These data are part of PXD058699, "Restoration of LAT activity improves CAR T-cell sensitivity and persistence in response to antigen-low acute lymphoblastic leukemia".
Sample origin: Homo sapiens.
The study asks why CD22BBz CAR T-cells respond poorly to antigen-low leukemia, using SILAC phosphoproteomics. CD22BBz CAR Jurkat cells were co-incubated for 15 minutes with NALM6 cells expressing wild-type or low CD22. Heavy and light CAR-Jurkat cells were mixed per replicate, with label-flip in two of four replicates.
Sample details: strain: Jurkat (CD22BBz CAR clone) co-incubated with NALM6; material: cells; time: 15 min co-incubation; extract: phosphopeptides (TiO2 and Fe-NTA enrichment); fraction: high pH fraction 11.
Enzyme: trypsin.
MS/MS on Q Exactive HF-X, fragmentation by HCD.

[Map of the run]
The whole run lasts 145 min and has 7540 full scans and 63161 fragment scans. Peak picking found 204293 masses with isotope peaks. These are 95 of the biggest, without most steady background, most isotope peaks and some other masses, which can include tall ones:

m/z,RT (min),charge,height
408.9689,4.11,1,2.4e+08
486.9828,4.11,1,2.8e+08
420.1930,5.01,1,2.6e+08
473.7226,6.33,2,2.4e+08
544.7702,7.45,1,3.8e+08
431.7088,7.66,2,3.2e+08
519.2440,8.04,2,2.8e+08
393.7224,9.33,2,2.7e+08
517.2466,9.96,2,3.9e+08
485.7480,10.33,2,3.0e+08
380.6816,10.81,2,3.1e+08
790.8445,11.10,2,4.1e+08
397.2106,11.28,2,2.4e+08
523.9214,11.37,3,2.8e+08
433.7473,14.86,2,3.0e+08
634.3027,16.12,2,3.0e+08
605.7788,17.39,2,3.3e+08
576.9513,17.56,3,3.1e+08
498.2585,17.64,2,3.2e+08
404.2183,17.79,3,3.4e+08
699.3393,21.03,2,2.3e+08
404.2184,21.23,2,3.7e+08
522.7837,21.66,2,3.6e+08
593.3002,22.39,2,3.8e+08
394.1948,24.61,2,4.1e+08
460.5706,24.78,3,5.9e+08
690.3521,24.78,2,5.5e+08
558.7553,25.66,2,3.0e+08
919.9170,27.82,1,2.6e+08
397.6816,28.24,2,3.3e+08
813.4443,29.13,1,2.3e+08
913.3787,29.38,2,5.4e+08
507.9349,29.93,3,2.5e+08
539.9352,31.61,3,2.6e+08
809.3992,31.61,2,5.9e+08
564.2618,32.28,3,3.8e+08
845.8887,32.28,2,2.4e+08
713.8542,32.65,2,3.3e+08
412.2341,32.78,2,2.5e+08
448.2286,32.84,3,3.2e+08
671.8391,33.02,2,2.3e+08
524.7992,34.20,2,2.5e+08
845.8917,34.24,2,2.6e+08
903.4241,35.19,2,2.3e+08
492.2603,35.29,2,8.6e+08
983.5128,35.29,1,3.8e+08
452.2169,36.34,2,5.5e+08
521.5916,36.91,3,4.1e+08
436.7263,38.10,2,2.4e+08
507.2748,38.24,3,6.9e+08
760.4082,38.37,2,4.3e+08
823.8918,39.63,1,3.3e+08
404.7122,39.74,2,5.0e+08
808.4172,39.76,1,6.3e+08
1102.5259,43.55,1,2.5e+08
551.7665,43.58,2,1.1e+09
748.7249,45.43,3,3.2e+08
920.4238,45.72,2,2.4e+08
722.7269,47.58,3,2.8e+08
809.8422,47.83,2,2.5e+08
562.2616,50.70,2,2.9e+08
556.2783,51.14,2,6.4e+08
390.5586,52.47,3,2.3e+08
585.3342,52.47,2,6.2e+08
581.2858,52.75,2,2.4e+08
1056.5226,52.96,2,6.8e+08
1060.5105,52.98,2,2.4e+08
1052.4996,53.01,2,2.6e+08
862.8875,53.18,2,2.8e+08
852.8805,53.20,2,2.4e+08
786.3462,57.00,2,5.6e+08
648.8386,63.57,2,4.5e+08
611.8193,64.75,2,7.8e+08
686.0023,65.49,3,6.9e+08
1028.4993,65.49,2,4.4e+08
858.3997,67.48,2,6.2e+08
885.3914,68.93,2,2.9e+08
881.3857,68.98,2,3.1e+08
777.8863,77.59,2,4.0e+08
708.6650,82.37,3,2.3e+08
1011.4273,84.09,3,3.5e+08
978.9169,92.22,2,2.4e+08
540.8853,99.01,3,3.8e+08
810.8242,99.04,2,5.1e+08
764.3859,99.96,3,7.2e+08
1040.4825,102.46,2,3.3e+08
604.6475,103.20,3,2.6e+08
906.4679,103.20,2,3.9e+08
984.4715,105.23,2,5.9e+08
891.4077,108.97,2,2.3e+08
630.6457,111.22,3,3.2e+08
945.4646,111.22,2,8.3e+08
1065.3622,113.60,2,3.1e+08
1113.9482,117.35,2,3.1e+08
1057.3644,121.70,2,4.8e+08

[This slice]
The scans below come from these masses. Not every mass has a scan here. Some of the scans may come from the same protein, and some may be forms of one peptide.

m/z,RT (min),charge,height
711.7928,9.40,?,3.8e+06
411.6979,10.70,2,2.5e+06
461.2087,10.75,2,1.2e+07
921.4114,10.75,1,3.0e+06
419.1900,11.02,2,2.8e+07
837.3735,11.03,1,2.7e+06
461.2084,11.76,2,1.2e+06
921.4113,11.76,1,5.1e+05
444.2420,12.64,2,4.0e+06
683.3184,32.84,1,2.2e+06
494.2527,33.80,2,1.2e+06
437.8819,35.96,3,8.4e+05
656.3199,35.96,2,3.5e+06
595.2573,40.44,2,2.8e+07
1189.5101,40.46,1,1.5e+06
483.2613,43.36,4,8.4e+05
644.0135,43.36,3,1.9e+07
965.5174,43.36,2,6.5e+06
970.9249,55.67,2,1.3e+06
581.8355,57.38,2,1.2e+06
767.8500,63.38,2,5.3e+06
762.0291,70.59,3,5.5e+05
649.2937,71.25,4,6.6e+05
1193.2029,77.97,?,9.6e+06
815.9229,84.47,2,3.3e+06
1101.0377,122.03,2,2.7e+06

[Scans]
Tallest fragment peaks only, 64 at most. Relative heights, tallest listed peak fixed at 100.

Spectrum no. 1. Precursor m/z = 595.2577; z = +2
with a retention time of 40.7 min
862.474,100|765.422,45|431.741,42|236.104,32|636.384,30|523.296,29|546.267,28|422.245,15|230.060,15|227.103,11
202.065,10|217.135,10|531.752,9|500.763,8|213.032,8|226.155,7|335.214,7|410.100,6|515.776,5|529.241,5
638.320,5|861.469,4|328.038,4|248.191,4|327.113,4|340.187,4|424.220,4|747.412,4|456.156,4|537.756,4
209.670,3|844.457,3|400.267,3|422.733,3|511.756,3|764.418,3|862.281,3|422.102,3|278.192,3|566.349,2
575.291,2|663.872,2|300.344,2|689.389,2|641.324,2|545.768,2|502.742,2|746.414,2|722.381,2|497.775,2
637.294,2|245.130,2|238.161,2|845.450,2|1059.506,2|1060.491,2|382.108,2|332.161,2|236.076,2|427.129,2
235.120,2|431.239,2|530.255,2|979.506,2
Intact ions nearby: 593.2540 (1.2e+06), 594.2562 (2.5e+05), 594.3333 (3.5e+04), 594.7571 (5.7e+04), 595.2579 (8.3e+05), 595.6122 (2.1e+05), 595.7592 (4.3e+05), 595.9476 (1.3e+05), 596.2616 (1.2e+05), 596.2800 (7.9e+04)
Rank 1: S[Phospho]C[Carbamidomethyl]PELTSGPR[Label:13C(6)]
Posterior probability: 0.99
Fragment ions: 227.103 int. PE | 230.060 b_2-H3PO4 | 278.192 y_2 | 327.113 b_3-H3PO4 | 328.038 b_2 | 335.214 y_3 | 340.187 int. PEL | 422.245 y_4 | 422.733 y_8-H2O 2+ | 431.741 y_8 2+ | 456.156 b_4-H3PO4 | 511.756 y_9 2+ | 523.296 y_5 | 546.267 p-H3PO4 2+ | 636.384 y_6 | 747.412 y_7-H2O | 765.422 y_7 | 844.457 y_8-H2O | 845.450 y_8-NH3 | 862.474 y_8

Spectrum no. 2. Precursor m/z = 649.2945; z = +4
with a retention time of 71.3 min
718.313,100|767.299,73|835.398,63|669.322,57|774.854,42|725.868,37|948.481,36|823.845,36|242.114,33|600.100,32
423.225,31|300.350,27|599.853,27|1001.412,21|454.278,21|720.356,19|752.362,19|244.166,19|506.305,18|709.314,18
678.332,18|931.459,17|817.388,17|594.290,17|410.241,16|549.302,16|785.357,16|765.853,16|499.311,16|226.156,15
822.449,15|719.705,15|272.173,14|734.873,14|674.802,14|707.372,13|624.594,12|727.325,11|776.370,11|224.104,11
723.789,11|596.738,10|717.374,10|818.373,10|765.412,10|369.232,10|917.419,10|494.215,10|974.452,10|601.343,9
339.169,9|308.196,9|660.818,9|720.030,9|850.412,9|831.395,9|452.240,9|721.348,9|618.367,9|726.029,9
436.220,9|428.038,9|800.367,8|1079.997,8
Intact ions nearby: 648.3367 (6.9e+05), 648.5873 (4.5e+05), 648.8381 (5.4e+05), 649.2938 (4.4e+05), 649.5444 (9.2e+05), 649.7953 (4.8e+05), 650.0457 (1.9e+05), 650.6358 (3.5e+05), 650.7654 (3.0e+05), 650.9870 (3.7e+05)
Rank 1: GPSPPLN[Deamidated]GNILSC[Carbamidomethyl]SPDRRS[Phospho]PS[Phospho]PK
Posterior probability: 0.45
Could also be: GPSPPLNGN[Deamidated]ILSC[Carbamidomethyl]SPDRRS[Phospho]PS[Phospho]PK 0.45
Fragment ions under the best match: 224.104 b_3-H2O | 226.156 y_2-H2O | 242.114 b_3 | 244.166 y_2 | 308.196 int. PPL | 339.169 b_4 | 410.241 y_4-H3PO4 | 423.225 int. PPLN[Deamidated] | 436.220 b_5 | 494.215 y_7 2+ | 549.302 b_6 | 594.290 int. PPLN[Deamidated]GN | 674.802 y_11-H3PO4 2+ | 718.313 y_12-H3PO4 2+ | 721.348 b_8 | 723.789 y_11 2+ | 767.299 y_12 2+ | 774.854 y_13-H3PO4 2+ | 817.388 b_9-H2O | 818.373 b_9-NH3 | 823.845 y_13 2+ | 831.395 y_14-H3PO4 2+ | 835.398 b_9 | 931.459 b_10-NH3 | 948.481 b_10 | 974.452 y_17-H3PO4 2+

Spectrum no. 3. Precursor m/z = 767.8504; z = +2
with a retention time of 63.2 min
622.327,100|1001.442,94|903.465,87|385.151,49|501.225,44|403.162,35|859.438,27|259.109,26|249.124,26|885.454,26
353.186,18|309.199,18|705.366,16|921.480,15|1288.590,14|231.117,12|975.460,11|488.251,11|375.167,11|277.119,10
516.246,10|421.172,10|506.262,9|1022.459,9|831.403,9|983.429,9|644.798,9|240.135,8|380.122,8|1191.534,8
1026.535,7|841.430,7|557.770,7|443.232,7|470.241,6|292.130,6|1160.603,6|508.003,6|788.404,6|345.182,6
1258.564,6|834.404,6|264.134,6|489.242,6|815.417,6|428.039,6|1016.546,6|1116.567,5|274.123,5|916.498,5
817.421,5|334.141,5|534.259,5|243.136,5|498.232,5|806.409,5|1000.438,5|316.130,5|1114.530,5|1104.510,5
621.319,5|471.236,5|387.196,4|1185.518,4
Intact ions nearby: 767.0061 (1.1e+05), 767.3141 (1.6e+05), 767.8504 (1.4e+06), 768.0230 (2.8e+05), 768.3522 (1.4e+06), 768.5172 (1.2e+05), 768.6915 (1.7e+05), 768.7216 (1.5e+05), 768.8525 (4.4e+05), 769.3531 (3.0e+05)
Rank 1: EFGSLPTT[Phospho]PSEQR[Label:13C(6)]
Posterior probability: 0.99
Fragment ions: 249.124 a_2 | 259.109 b_2-H2O | 277.119 b_2 | 292.130 int. FGS | 309.199 y_2 | 316.130 b_3-H2O | 334.141 b_3 | 353.186 y_6-H3PO4 2+ | 380.122 int. PTT[Phospho] | 403.162 b_4-H2O | 421.172 b_4 | 501.225 y_8 2+ | 506.262 a_5 | 516.246 b_5-H2O | 534.259 b_5 | 557.770 y_9 2+ | 622.327 y_5 | 705.366 y_6-H3PO4 | 806.409 y_7-H3PO4 | 903.465 y_8-H3PO4 | 983.429 y_8-H2O | 1001.442 y_8 | 1016.546 y_9-H3PO4 | 1114.530 y_9 | 1160.603 y_11-H3PO4 | 1258.564 y_11

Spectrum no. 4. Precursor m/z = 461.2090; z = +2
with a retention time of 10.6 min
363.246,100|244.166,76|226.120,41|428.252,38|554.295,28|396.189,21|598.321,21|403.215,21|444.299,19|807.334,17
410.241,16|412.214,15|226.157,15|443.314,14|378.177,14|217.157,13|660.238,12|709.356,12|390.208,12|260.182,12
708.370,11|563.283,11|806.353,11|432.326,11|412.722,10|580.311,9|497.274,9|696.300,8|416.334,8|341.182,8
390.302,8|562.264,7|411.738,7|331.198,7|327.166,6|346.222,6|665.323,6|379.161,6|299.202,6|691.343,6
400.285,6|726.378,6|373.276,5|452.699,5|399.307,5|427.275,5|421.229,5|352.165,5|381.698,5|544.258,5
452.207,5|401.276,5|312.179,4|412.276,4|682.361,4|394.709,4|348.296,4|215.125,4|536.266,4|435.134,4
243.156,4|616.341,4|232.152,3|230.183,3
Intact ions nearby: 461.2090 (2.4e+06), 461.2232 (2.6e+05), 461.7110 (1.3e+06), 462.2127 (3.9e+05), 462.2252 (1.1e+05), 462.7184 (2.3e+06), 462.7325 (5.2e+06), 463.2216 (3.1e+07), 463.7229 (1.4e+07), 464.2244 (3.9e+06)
Rank 1: PQTS[Phospho]PSPK
Posterior probability: 0.99
Fragment ions: 226.120 b_2 | 226.157 y_2-H2O | 244.166 y_2 | 327.166 b_3 | 331.198 y_3 | 396.189 b_4-H3PO4 | 410.241 y_4-H2O | 428.252 y_4 | 452.207 p-H2O 2+ | 452.699 p-NH3 2+ | 497.274 y_5-H3PO4 | 598.321 y_6-H3PO4 | 660.238 b_6-H2O | 696.300 y_6 | 726.378 y_7-H3PO4 | 806.353 y_7-H2O | 807.334 y_7-NH3

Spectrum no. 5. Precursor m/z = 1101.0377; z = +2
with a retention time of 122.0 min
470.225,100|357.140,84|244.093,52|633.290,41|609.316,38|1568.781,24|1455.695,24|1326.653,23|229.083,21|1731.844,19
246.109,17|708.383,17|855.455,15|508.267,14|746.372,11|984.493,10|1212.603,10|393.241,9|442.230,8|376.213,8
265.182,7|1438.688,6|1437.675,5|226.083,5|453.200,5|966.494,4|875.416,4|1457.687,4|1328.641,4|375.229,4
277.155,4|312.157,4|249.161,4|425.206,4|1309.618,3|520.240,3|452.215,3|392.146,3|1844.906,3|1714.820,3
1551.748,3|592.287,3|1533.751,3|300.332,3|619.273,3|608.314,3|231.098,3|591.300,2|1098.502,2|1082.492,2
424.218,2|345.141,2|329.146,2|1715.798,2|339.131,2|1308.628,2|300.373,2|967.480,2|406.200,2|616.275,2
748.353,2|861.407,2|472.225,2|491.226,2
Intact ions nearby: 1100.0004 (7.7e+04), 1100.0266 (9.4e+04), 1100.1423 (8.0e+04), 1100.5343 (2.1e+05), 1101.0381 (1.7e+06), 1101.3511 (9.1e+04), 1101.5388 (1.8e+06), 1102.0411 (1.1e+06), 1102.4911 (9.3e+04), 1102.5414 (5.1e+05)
Rank 1: unassigned

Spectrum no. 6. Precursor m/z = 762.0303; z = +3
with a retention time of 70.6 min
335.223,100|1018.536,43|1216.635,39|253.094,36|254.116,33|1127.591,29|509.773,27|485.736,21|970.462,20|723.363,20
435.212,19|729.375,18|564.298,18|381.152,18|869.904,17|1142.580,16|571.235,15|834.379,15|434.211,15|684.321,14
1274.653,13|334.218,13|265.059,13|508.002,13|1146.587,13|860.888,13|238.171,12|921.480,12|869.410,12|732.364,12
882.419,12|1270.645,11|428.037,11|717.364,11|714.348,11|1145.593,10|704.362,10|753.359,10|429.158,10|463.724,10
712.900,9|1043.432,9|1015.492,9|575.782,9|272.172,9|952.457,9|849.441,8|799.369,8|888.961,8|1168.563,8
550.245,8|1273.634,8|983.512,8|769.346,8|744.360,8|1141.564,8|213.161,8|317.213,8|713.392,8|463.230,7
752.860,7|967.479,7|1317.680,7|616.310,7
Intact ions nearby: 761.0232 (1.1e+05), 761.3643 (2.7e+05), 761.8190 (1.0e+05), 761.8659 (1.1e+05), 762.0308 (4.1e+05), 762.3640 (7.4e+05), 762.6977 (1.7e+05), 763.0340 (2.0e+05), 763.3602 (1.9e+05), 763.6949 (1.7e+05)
Rank 1: S[Phospho]PSTTYLHTPTPSEDAAIPSK[Label:2H(4)]
Posterior probability: 0.90
Could also be: SPS[Phospho]TTYLHTPTPSEDAAIPSK[Label:2H(4)] 0.05
Positional isomers that this scan does not fully resolve.
Fragment ions under the best match: 238.171 y_2 | 254.116 b_3-H3PO4 | 265.059 b_2 | 317.213 y_3-H2O | 335.223 y_3 | 435.212 b_8-H3PO4 2+ | 485.736 b_9-H3PO4 2+ | 509.773 y_10 2+ | 571.235 int. PSEDAA | 729.375 p-H3PO4 3+ | 732.364 b_7-H3PO4 | 834.379 b_16-H3PO4 2+ | 869.410 b_8-H3PO4 | 869.904 b_17-H3PO4 2+ | 921.480 y_9 | 970.462 b_9-H3PO4 | 1018.536 y_10 | 1168.563 b_11-H3PO4 | 1216.635 y_12 | 1317.680 y_13

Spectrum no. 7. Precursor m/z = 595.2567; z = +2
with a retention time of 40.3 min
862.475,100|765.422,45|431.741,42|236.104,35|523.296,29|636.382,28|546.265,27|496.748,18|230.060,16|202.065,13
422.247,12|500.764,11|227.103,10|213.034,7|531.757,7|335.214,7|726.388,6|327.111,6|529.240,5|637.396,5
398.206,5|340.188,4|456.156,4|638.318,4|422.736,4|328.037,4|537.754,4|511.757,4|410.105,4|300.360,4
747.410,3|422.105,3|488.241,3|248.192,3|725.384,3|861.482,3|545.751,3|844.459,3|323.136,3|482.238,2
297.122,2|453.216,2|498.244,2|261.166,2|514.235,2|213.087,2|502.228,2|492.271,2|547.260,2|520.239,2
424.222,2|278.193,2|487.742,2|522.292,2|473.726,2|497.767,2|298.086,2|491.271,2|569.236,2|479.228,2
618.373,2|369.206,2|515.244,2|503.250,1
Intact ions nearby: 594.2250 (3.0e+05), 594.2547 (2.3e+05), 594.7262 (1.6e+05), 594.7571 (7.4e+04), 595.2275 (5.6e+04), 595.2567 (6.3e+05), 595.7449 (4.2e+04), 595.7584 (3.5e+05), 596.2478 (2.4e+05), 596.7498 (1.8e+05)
The same precursor as scan 1 and at about the same time. Recurring here: that scan's y_3, y_4, y_5, y_6, y_7, y_8, y_8 2+ and y_9 2+.
Rank 1: S[Phospho]C[Carbamidomethyl]PELTSGPR[Label:13C(6)]
Posterior probability: 0.99
Fragment ions: 227.103 int. PE | 230.060 b_2-H3PO4 | 261.166 y_2-NH3 | 278.193 y_2 | 327.111 b_3-H3PO4 | 328.037 b_2 | 335.214 y_3 | 340.188 int. PEL | 422.247 y_4 | 422.736 y_8-H2O 2+ | 431.741 y_8 2+ | 456.156 b_4-H3PO4 | 511.757 y_9 2+ | 523.296 y_5 | 546.265 p-H3PO4 2+ | 569.236 b_5-H3PO4 | 618.373 y_6-H2O | 636.382 y_6 | 747.410 y_7-H2O | 765.422 y_7 | 844.459 y_8-H2O | 862.475 y_8

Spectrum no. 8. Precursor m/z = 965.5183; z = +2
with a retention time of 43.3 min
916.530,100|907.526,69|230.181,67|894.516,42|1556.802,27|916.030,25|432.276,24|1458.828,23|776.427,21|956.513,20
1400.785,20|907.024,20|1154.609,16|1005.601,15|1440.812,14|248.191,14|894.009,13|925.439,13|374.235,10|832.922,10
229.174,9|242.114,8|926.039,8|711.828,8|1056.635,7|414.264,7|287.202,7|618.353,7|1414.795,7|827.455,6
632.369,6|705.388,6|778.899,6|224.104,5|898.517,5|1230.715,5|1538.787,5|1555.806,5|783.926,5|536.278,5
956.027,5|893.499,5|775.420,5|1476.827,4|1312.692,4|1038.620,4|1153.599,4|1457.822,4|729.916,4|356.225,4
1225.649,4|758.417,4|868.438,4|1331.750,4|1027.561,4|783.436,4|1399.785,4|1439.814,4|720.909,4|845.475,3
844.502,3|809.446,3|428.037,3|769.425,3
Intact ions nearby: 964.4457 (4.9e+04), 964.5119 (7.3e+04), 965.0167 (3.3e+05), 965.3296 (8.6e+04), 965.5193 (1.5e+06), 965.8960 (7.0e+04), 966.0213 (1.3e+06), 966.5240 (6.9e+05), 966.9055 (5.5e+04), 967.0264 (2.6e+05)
Rank 1: SGPK[Label:2H(4)]PFSAPK[Label:2H(4)]PQTS[Phospho]PSPK[Label:2H(4)]
Posterior probability: 0.98
Fragment ions: 224.104 b_3-H2O | 230.181 y_2-H2O | 242.114 b_3 | 248.191 y_2 | 287.202 int. GPK[Label:2H(4)] | 356.225 b_4-H2O | 374.235 b_4 | 414.264 y_4-H2O | 432.276 y_4 | 618.353 b_6 | 632.369 int. PK[Label:2H(4)]PFSA | 705.388 b_7 | 729.916 y_14-H3PO4 2+ | 758.417 b_8-H2O | 776.427 b_8 | 778.899 y_14 2+ | 827.455 y_8-H3PO4 | 832.922 b_16-H2O 2+ | 844.502 y_16-H3PO4 2+ | 893.499 y_16 2+ | 916.530 p-H3PO4 2+ | 925.439 y_8 | 956.513 p-H2O 2+ | 1005.601 b_10 | 1056.635 y_10-H3PO4 | 1154.609 y_10 | 1225.649 y_11 | 1230.715 b_12 | 1312.692 y_12 | 1331.750 b_13 | 1400.785 b_14-H3PO4 | 1458.828 y_14-H3PO4 | 1538.787 y_14-H2O | 1556.802 y_14

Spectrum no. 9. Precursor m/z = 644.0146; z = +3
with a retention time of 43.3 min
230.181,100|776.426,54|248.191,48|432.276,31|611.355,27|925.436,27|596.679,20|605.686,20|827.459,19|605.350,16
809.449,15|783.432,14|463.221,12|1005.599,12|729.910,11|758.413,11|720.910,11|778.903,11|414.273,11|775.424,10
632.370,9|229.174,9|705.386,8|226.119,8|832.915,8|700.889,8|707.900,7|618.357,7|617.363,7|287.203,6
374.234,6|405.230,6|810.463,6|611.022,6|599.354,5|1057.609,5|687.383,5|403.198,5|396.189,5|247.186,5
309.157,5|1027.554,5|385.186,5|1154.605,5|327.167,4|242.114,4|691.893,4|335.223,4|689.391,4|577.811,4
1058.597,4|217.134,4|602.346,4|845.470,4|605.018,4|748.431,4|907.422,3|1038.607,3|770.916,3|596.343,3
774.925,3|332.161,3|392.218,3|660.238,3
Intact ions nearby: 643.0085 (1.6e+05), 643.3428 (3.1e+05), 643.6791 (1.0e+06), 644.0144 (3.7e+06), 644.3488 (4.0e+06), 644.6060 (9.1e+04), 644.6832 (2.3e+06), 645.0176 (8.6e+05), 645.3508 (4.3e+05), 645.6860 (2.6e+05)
Same neutral mass as scan 8, in a different charge state and at about the same time. Shared peaks include that scan's b_7, b_8, b_10, y_2, y_4, y_8, y_10 and y_14 2+.
Rank 1: SGPK[Label:2H(4)]PFSAPK[Label:2H(4)]PQTS[Phospho]PSPK[Label:2H(4)]
Posterior probability: 0.90
Could also be: SGPK[Label:2H(4)]PFSAPK[Label:2H(4)]PQT[Phospho]SPSPK[Label:2H(4)] 0.10
Positional isomers that this scan does not fully resolve.
Fragment ions under the best match: 226.119 int. PQ | 230.181 y_2-H2O | 242.114 b_3 | 248.191 y_2 | 287.203 int. GPK[Label:2H(4)] | 309.157 int. PQT-H2O | 327.167 int. PQT | 332.161 int. PFS | 335.223 y_3 | 374.234 b_4 | 403.198 int. PFSA | 432.276 y_4 | 463.221 y_8 2+ | 577.811 y_10 2+ | 602.346 y_6-H3PO4 | 611.355 p-H3PO4 3+ | 618.357 b_6 | 632.370 int. PK[Label:2H(4)]PFSA | 687.383 b_7-H2O | 700.889 b_14-H3PO4 2+ | 705.386 b_7 | 729.910 y_14-H3PO4 2+ | 748.431 a_8 | 758.413 b_8-H2O | 776.426 b_8 | 778.903 y_14 2+ | 827.459 y_8-H3PO4 | 832.915 b_16-H2O 2+ | 907.422 y_8-H2O | 925.436 y_8 | 1005.599 b_10 | 1154.605 y_10

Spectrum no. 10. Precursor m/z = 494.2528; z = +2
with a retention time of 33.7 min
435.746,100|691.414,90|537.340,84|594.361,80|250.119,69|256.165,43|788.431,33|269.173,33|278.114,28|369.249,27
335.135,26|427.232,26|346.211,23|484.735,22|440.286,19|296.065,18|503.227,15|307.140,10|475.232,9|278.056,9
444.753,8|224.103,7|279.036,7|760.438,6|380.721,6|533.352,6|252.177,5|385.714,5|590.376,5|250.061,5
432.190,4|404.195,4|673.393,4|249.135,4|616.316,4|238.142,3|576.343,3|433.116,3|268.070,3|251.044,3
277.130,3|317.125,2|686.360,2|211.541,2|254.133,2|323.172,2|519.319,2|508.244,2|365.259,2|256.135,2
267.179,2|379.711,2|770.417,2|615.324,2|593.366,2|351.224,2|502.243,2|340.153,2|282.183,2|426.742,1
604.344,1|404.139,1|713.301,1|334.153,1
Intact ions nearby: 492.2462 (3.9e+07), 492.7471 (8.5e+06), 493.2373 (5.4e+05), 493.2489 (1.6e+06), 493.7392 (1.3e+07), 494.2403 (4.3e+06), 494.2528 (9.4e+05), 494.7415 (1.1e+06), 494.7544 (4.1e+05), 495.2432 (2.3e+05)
Rank 1: ALALAPGPPT[Phospho]
Posterior probability: 0.75
Fragment ions: 256.165 b_3 | 282.183 int. LAP | 323.172 int. APGP | 369.249 b_4 | 440.286 b_5 | 537.340 b_6 | 594.361 b_7 | 691.414 b_8

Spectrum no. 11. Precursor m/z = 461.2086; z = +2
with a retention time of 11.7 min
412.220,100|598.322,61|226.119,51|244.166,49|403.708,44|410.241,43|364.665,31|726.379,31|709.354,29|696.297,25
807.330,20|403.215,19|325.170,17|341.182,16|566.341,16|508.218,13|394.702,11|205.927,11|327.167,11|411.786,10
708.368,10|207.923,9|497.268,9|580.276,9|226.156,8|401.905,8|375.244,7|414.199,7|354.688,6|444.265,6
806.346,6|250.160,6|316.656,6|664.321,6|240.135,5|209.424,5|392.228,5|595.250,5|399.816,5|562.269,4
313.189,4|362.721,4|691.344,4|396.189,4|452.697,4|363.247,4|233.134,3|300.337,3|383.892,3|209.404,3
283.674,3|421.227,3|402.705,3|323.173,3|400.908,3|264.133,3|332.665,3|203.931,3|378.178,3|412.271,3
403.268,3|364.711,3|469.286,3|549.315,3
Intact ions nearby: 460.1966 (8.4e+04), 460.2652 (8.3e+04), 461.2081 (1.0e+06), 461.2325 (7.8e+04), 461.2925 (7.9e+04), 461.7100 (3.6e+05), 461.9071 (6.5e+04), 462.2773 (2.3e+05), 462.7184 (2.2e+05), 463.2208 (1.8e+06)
Same precursor as scan 4. A modification may sit on another residue here, which would move the fragments between the two sites. Shared peaks include scan 4's b_2, b_3, y_2 and y_6.
Rank 1: PQTSPS[Phospho]PK
Posterior probability: 0.99
Fragment ions: 226.119 b_2 | 226.156 y_2-H2O | 244.166 y_2 | 313.189 y_3-H3PO4 | 327.167 b_3 | 396.189 b_4-H2O | 410.241 y_4-H3PO4 | 412.220 p-H3PO4 2+ | 414.199 b_4 | 452.697 p-NH3 2+ | 497.268 y_5-H3PO4 | 508.218 y_4 | 580.276 b_6-H3PO4 | 595.250 y_5 | 598.322 y_6-H3PO4 | 696.297 y_6 | 726.379 y_7-H3PO4 | 806.346 y_7-H2O | 807.330 y_7-NH3

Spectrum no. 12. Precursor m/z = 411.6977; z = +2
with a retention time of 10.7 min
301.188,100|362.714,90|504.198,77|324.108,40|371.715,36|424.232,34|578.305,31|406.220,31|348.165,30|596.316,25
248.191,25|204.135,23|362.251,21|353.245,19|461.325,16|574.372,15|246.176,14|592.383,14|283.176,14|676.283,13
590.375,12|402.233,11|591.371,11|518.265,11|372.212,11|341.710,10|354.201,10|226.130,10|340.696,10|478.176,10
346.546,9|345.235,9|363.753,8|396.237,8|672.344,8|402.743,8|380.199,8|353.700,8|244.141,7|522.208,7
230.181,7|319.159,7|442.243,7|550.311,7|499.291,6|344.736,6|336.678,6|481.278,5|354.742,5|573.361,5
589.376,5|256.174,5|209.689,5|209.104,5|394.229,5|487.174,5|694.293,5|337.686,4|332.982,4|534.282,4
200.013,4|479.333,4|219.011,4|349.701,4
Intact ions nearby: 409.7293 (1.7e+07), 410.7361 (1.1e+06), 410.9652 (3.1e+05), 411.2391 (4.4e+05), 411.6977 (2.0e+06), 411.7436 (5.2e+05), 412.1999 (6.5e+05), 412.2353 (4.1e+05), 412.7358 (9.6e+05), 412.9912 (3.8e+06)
Rank 1: RS[Phospho]PTPGK
Posterior probability: 0.95
Fragment ions: 204.135 y_2 | 226.130 b_2-H3PO4 | 283.176 y_3-H2O | 301.188 y_3 | 324.108 b_2 | 402.233 y_4 | 424.232 b_4-H3PO4 | 481.278 y_5-H2O | 499.291 y_5 | 504.198 b_4-H2O | 522.208 b_4 | 578.305 b_6-H3PO4 | 676.283 b_6

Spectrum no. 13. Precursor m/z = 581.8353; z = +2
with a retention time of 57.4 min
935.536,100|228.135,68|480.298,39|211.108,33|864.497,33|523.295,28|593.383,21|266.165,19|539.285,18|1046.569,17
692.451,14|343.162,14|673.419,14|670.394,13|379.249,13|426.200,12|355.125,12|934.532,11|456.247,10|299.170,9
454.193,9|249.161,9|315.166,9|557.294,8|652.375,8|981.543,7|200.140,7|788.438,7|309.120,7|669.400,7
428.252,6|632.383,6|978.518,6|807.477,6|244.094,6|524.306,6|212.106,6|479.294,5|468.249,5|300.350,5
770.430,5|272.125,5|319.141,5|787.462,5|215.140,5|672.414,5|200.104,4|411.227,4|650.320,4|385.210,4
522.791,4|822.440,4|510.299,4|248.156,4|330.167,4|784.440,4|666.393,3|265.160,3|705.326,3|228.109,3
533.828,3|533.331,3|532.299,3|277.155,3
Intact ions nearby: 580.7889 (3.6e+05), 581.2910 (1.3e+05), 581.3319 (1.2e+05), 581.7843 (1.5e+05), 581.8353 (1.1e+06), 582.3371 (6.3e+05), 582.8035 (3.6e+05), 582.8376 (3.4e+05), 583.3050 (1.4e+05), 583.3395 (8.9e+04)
Rank 1: VQAGDVITIDK[Label:2H(4)]
Posterior probability: 0.99
Fragment ions: 200.104 int. QA | 200.140 a_2 | 211.108 b_2-NH3 | 215.140 int. IT | 228.135 b_2 | 244.094 int. AGD | 248.156 y_2-H2O | 266.165 y_2 | 272.125 int. GDV | 299.170 b_3 | 330.167 int. TID | 343.162 int. AGDV | 379.249 y_3 | 385.210 int. GDVI | 454.193 b_5-NH3 | 480.298 y_4 | 523.295 y_10-H2O 2+ | 532.299 y_10 2+ | 593.383 y_5 | 692.451 y_6 | 807.477 y_7 | 864.497 y_8 | 935.536 y_9 | 1046.569 y_10-NH3

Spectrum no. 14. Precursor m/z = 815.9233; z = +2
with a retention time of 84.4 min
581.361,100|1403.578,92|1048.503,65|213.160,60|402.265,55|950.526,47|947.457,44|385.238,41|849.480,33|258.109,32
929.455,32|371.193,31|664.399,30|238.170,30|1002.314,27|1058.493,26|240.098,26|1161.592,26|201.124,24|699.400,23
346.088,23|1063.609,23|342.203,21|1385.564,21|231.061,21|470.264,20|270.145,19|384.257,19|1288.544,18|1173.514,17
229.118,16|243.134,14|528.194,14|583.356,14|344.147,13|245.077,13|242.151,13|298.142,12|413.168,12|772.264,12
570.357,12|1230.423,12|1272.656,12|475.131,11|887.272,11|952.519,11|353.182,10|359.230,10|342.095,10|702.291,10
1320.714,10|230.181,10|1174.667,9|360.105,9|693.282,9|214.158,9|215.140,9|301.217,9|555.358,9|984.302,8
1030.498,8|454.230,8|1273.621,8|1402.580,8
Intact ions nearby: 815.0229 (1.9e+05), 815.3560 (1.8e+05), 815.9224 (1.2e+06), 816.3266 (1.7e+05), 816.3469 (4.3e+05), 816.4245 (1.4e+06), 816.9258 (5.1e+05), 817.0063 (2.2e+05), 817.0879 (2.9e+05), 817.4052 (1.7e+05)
Rank 1: VLEQLTGQT[Phospho]PVFSK[Label:2H(4)]
Posterior probability: 0.99
Fragment ions: 213.160 b_2 | 215.140 int. LT | 238.170 y_2 | 240.098 int. EQ-H2O | 242.151 int. QL | 243.134 int. LE | 258.109 int. EQ | 342.203 b_3 | 353.182 int. LEQ-H2O | 371.193 int. LEQ | 385.238 y_3 | 470.264 b_4 | 581.361 y_5 | 664.399 y_6-H3PO4 | 849.480 y_8-H3PO4 | 947.457 y_8 | 950.526 y_9-H3PO4 | 952.519 b_9-H3PO4 | 1030.498 y_9-H2O | 1048.503 y_9 | 1063.609 y_10-H3PO4 | 1161.592 y_10 | 1320.714 y_12-H3PO4

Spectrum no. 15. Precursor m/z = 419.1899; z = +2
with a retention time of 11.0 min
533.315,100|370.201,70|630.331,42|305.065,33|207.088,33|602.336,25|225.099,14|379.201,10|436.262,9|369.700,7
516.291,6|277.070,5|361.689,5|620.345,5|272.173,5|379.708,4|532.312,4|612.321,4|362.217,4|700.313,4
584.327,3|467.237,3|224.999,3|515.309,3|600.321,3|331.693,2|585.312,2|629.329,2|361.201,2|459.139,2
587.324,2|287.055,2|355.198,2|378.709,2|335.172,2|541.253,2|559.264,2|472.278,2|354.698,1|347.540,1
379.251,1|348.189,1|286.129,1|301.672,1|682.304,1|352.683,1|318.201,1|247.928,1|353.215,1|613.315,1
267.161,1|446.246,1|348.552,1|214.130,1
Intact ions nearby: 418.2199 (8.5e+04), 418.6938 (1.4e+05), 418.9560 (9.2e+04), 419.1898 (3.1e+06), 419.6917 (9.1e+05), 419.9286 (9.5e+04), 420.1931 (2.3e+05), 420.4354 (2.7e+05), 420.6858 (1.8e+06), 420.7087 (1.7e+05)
Rank 1: HS[Phospho]PGPTR[Label:13C(6)]
Posterior probability: 0.99
Fragment ions: 207.088 b_2-H3PO4 | 267.161 y_5 2+ | 277.070 a_2 | 287.055 b_2-H2O | 301.672 y_6-H3PO4 2+ | 305.065 b_2 | 362.217 y_3-NH3 | 370.201 p-H3PO4 2+ | 436.262 y_4 | 459.139 b_4 | 515.309 y_5-H2O | 516.291 y_5-NH3 | 533.315 y_5 | 559.264 b_6-H3PO4 | 602.336 y_6-H3PO4 | 682.304 y_6-H2O | 700.313 y_6

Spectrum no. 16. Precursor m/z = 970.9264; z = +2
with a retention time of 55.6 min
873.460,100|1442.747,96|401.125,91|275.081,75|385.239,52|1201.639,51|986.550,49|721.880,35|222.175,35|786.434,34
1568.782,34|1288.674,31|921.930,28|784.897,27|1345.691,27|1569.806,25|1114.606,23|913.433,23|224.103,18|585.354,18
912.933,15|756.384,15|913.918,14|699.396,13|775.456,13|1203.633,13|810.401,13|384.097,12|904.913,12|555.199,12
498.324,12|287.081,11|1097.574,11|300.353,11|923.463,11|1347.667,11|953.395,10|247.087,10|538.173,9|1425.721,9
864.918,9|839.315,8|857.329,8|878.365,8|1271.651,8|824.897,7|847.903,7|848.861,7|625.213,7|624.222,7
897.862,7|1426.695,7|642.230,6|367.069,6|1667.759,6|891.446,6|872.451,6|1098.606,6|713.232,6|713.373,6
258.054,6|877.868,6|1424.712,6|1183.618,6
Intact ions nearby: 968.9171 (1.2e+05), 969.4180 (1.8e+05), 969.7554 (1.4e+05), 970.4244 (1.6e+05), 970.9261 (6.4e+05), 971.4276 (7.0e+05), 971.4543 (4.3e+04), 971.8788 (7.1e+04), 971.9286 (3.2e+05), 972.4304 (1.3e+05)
Rank 1: NC[Carbamidomethyl]GS[Phospho]PGSSQLSSNSLYAK[Label:2H(4)]
Posterior probability: 0.99
Fragment ions: 222.175 y_2 | 247.087 a_2 | 258.054 b_2-NH3 | 275.081 b_2 | 385.239 y_3 | 401.125 b_4-H3PO4 | 498.324 y_4 | 555.199 b_6-H3PO4 | 585.354 y_5 | 642.230 b_7-H3PO4 | 699.396 y_6 | 721.880 y_14 2+ | 756.384 y_15-H3PO4 2+ | 784.897 y_16-H3PO4 2+ | 786.434 y_7 | 857.329 b_9-H3PO4 | 864.918 y_17-H3PO4 2+ | 873.460 y_8 | 921.930 p-H3PO4 2+ | 986.550 y_9 | 1097.574 y_10-NH3 | 1114.606 y_10 | 1183.618 y_11-H2O | 1201.639 y_11 | 1271.651 y_12-NH3 | 1288.674 y_12 | 1345.691 y_13 | 1425.721 y_14-NH3 | 1442.747 y_14 | 1568.782 y_16-H3PO4

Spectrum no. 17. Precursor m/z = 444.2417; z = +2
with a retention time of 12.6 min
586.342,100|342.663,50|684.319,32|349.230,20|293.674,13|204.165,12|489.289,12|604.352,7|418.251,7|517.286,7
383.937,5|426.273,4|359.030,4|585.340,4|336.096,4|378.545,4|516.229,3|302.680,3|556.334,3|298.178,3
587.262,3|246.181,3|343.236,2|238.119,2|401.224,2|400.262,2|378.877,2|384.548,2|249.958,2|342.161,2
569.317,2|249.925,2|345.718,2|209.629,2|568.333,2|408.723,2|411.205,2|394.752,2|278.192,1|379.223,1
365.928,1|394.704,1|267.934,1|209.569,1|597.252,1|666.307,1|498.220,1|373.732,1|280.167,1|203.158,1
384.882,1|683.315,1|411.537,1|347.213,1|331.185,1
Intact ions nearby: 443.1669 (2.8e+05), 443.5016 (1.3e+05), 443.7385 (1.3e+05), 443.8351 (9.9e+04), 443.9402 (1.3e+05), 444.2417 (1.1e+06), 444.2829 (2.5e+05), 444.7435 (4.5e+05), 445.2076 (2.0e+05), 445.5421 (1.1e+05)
Rank 1: AK[Label:2H(4)]PAS[Phospho]PAR[Label:13C(6)]
Posterior probability: 0.99
Fragment ions: 204.165 b_2 | 209.629 y_4-H3PO4 2+ | 293.674 y_6-H3PO4 2+ | 336.096 int. PAS[Phospho] | 342.663 y_6 2+ | 349.230 y_3 | 408.723 y_7 2+ | 418.251 y_4-H3PO4 | 489.289 y_5-H3PO4 | 498.220 y_4-H2O | 516.229 y_4 | 586.342 y_6-H3PO4 | 587.262 y_5 | 666.307 y_6-H2O | 684.319 y_6

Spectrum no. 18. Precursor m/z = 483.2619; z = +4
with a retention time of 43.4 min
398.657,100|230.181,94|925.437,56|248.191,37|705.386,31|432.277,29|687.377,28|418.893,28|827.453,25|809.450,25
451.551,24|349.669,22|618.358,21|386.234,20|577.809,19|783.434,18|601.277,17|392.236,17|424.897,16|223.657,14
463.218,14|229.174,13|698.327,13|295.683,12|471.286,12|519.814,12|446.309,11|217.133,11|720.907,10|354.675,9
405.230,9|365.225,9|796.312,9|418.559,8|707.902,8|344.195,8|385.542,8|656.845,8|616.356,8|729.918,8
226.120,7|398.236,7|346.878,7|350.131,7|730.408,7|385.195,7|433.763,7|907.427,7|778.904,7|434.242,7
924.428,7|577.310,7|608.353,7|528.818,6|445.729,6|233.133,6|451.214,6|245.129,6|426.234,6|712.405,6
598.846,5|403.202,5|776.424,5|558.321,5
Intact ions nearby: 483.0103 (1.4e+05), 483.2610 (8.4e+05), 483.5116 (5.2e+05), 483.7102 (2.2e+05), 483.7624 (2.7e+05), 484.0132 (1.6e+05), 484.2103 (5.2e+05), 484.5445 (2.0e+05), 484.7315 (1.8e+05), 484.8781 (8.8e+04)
The same neutral mass as scan 9, in a different charge state and at about the same time. Recurring here: scan 9's b_7, b_8, y_2, y_4, y_8, y_8 2+, y_10 2+ and y_14 2+.
Rank 1: SGPK[Label:2H(4)]PFSAPK[Label:2H(4)]PQTS[Phospho]PSPK[Label:2H(4)]
Posterior probability: 0.85
Could also be: SGPK[Label:2H(4)]PFSAPK[Label:2H(4)]PQT[Phospho]SPSPK[Label:2H(4)] 0.10
Positional isomers that this scan does not fully resolve.
Fragment ions under the best match: 230.181 y_2-H2O | 248.191 y_2 | 344.195 b_7-H2O 2+ | 385.542 y_10 3+ | 432.277 y_4 | 463.218 y_8 2+ | 471.286 b_5 | 528.818 y_10-H3PO4 2+ | 577.809 y_10 2+ | 618.358 b_6 | 656.845 y_12 2+ | 687.377 b_7-H2O | 705.386 b_7 | 729.918 y_14-H3PO4 2+ | 730.408 y_7-H3PO4 | 776.424 b_8 | 778.904 y_14 2+ | 827.453 y_8-H3PO4 | 907.427 y_8-H2O | 925.437 y_8

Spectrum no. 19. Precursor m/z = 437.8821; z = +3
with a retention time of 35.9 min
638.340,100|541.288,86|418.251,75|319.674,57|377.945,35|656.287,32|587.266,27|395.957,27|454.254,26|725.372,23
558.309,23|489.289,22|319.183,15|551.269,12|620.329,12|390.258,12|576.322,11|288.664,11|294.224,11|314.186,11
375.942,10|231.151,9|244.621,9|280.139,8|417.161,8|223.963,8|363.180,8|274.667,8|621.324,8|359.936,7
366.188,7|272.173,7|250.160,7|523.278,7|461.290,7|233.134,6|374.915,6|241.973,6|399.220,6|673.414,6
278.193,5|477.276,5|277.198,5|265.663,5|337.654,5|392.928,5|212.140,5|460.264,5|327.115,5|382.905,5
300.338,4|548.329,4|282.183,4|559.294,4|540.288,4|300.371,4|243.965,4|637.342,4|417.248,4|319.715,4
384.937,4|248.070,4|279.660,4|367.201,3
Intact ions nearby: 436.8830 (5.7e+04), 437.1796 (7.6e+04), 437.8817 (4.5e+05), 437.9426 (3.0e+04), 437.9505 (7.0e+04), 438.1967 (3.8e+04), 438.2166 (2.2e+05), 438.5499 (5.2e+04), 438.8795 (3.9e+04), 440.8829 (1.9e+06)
Rank 1: SR[Label:13C(6)]S[Phospho]VASPSC[Carbamidomethyl]LR[Label:13C(6)]
Posterior probability: 0.95
Fragment ions: 233.134 b_2-NH3 | 248.070 int. SC[Carbamidomethyl] | 250.160 b_2 | 277.198 y_2-NH3 | 288.664 b_6-H3PO4 2+ | 294.224 y_2 | 319.183 b_3-H3PO4 | 319.674 y_5 2+ | 337.654 b_6 2+ | 417.161 b_3 | 418.251 b_4-H3PO4 | 454.254 y_3 | 489.289 b_5-H3PO4 | 523.278 y_4-H2O | 541.288 y_4 | 576.322 b_6-H3PO4 | 587.266 b_5 | 620.329 y_5-H2O | 638.340 y_5 | 656.287 b_6-H2O | 725.372 y_6

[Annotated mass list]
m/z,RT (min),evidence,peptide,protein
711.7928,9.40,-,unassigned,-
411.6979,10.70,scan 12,RS[Phospho]PTPGK,MAP1A
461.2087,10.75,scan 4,PQTS[Phospho]PSPK,CAP1
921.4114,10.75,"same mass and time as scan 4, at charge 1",PQTS[Phospho]PSPK,CAP1
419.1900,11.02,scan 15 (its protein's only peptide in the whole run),HS[Phospho]PGPTR[Label:13C(6)],QPCTL (or a close relative) (rests on one peptide)
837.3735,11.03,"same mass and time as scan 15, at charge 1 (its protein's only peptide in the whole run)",HS[Phospho]PGPTR[Label:13C(6)],QPCTL (or a close relative) (rests on one peptide)
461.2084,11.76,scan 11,PQTSPS[Phospho]PK,CAP1
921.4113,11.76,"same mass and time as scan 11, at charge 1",PQTSPS[Phospho]PK,CAP1
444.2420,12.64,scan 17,AK[Label:2H(4)]PAS[Phospho]PAR[Label:13C(6)],MAP1A (or a close relative)
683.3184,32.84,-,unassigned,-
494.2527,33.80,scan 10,ALALAPGPPT[Phospho] (uncertain),"MAP1A, if the peptide is right"
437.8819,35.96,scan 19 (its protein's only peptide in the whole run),SR[Label:13C(6)]S[Phospho]VASPSC[Carbamidomethyl]LR[Label:13C(6)],BACH2 (rests on one peptide)
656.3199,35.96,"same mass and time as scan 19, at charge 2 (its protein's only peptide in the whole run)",SR[Label:13C(6)]S[Phospho]VASPSC[Carbamidomethyl]LR[Label:13C(6)],BACH2 (rests on one peptide)
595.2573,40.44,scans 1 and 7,S[Phospho]C[Carbamidomethyl]PELTSGPR[Label:13C(6)],CHAF1A
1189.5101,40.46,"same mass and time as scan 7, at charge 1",S[Phospho]C[Carbamidomethyl]PELTSGPR[Label:13C(6)],CHAF1A
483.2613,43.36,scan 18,SGPK[Label:2H(4)]PFSAPK[Label:2H(4)]PQTS[Phospho]PSPK[Label:2H(4)] (site uncertain),CAP1
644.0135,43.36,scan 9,SGPK[Label:2H(4)]PFSAPK[Label:2H(4)]PQTS[Phospho]PSPK[Label:2H(4)] (site uncertain),CAP1
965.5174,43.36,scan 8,SGPK[Label:2H(4)]PFSAPK[Label:2H(4)]PQTS[Phospho]PSPK[Label:2H(4)],CAP1
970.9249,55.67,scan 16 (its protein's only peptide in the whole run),NC[Carbamidomethyl]GS[Phospho]PGSSQLSSNSLYAK[Label:2H(4)],HBP1 (rests on one peptide)
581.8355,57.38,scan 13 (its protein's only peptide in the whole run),VQAGDVITIDK[Label:2H(4)],RUVBL2 (rests on one peptide)
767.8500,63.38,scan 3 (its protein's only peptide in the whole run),EFGSLPTT[Phospho]PSEQR[Label:13C(6)],STX7 (rests on one peptide)
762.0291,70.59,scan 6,S[Phospho]PSTTYLHTPTPSEDAAIPSK[Label:2H(4)] (site uncertain),CHAF1A
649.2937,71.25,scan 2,GPSPPLN[Deamidated]GNILSC[Carbamidomethyl]SPDRRS[Phospho]PS[Phospho]PK (uncertain),MAP1A
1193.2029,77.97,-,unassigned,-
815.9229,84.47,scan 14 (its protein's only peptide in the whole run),VLEQLTGQT[Phospho]PVFSK[Label:2H(4)],RPL11 (rests on one peptide)
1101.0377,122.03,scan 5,unassigned,-

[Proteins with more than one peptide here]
- Scans 1, 6 and 7: 2 peptides of Chromatin assembly factor 1 subunit A (CHAF1A, Q13111). These scans cover residues 206-215 and 775-795 of its 956 residues.
- Scans 2, 12 and 17: 3 peptides of Microtubule-associated protein 1A (MAP1A, P78559). These scans cover residues 2072-2094, 2613-2620 and 2628-2634 of its 2803 residues. 1 of the peptides could also come from a close relative. Scan 10 may belong here too.
- Scans 4, 8, 9, 11 and 18: 2 peptides of Adenylyl cyclase-associated protein 1 (CAP1, Q01518). These scans cover residues 295-312 of its 475 residues.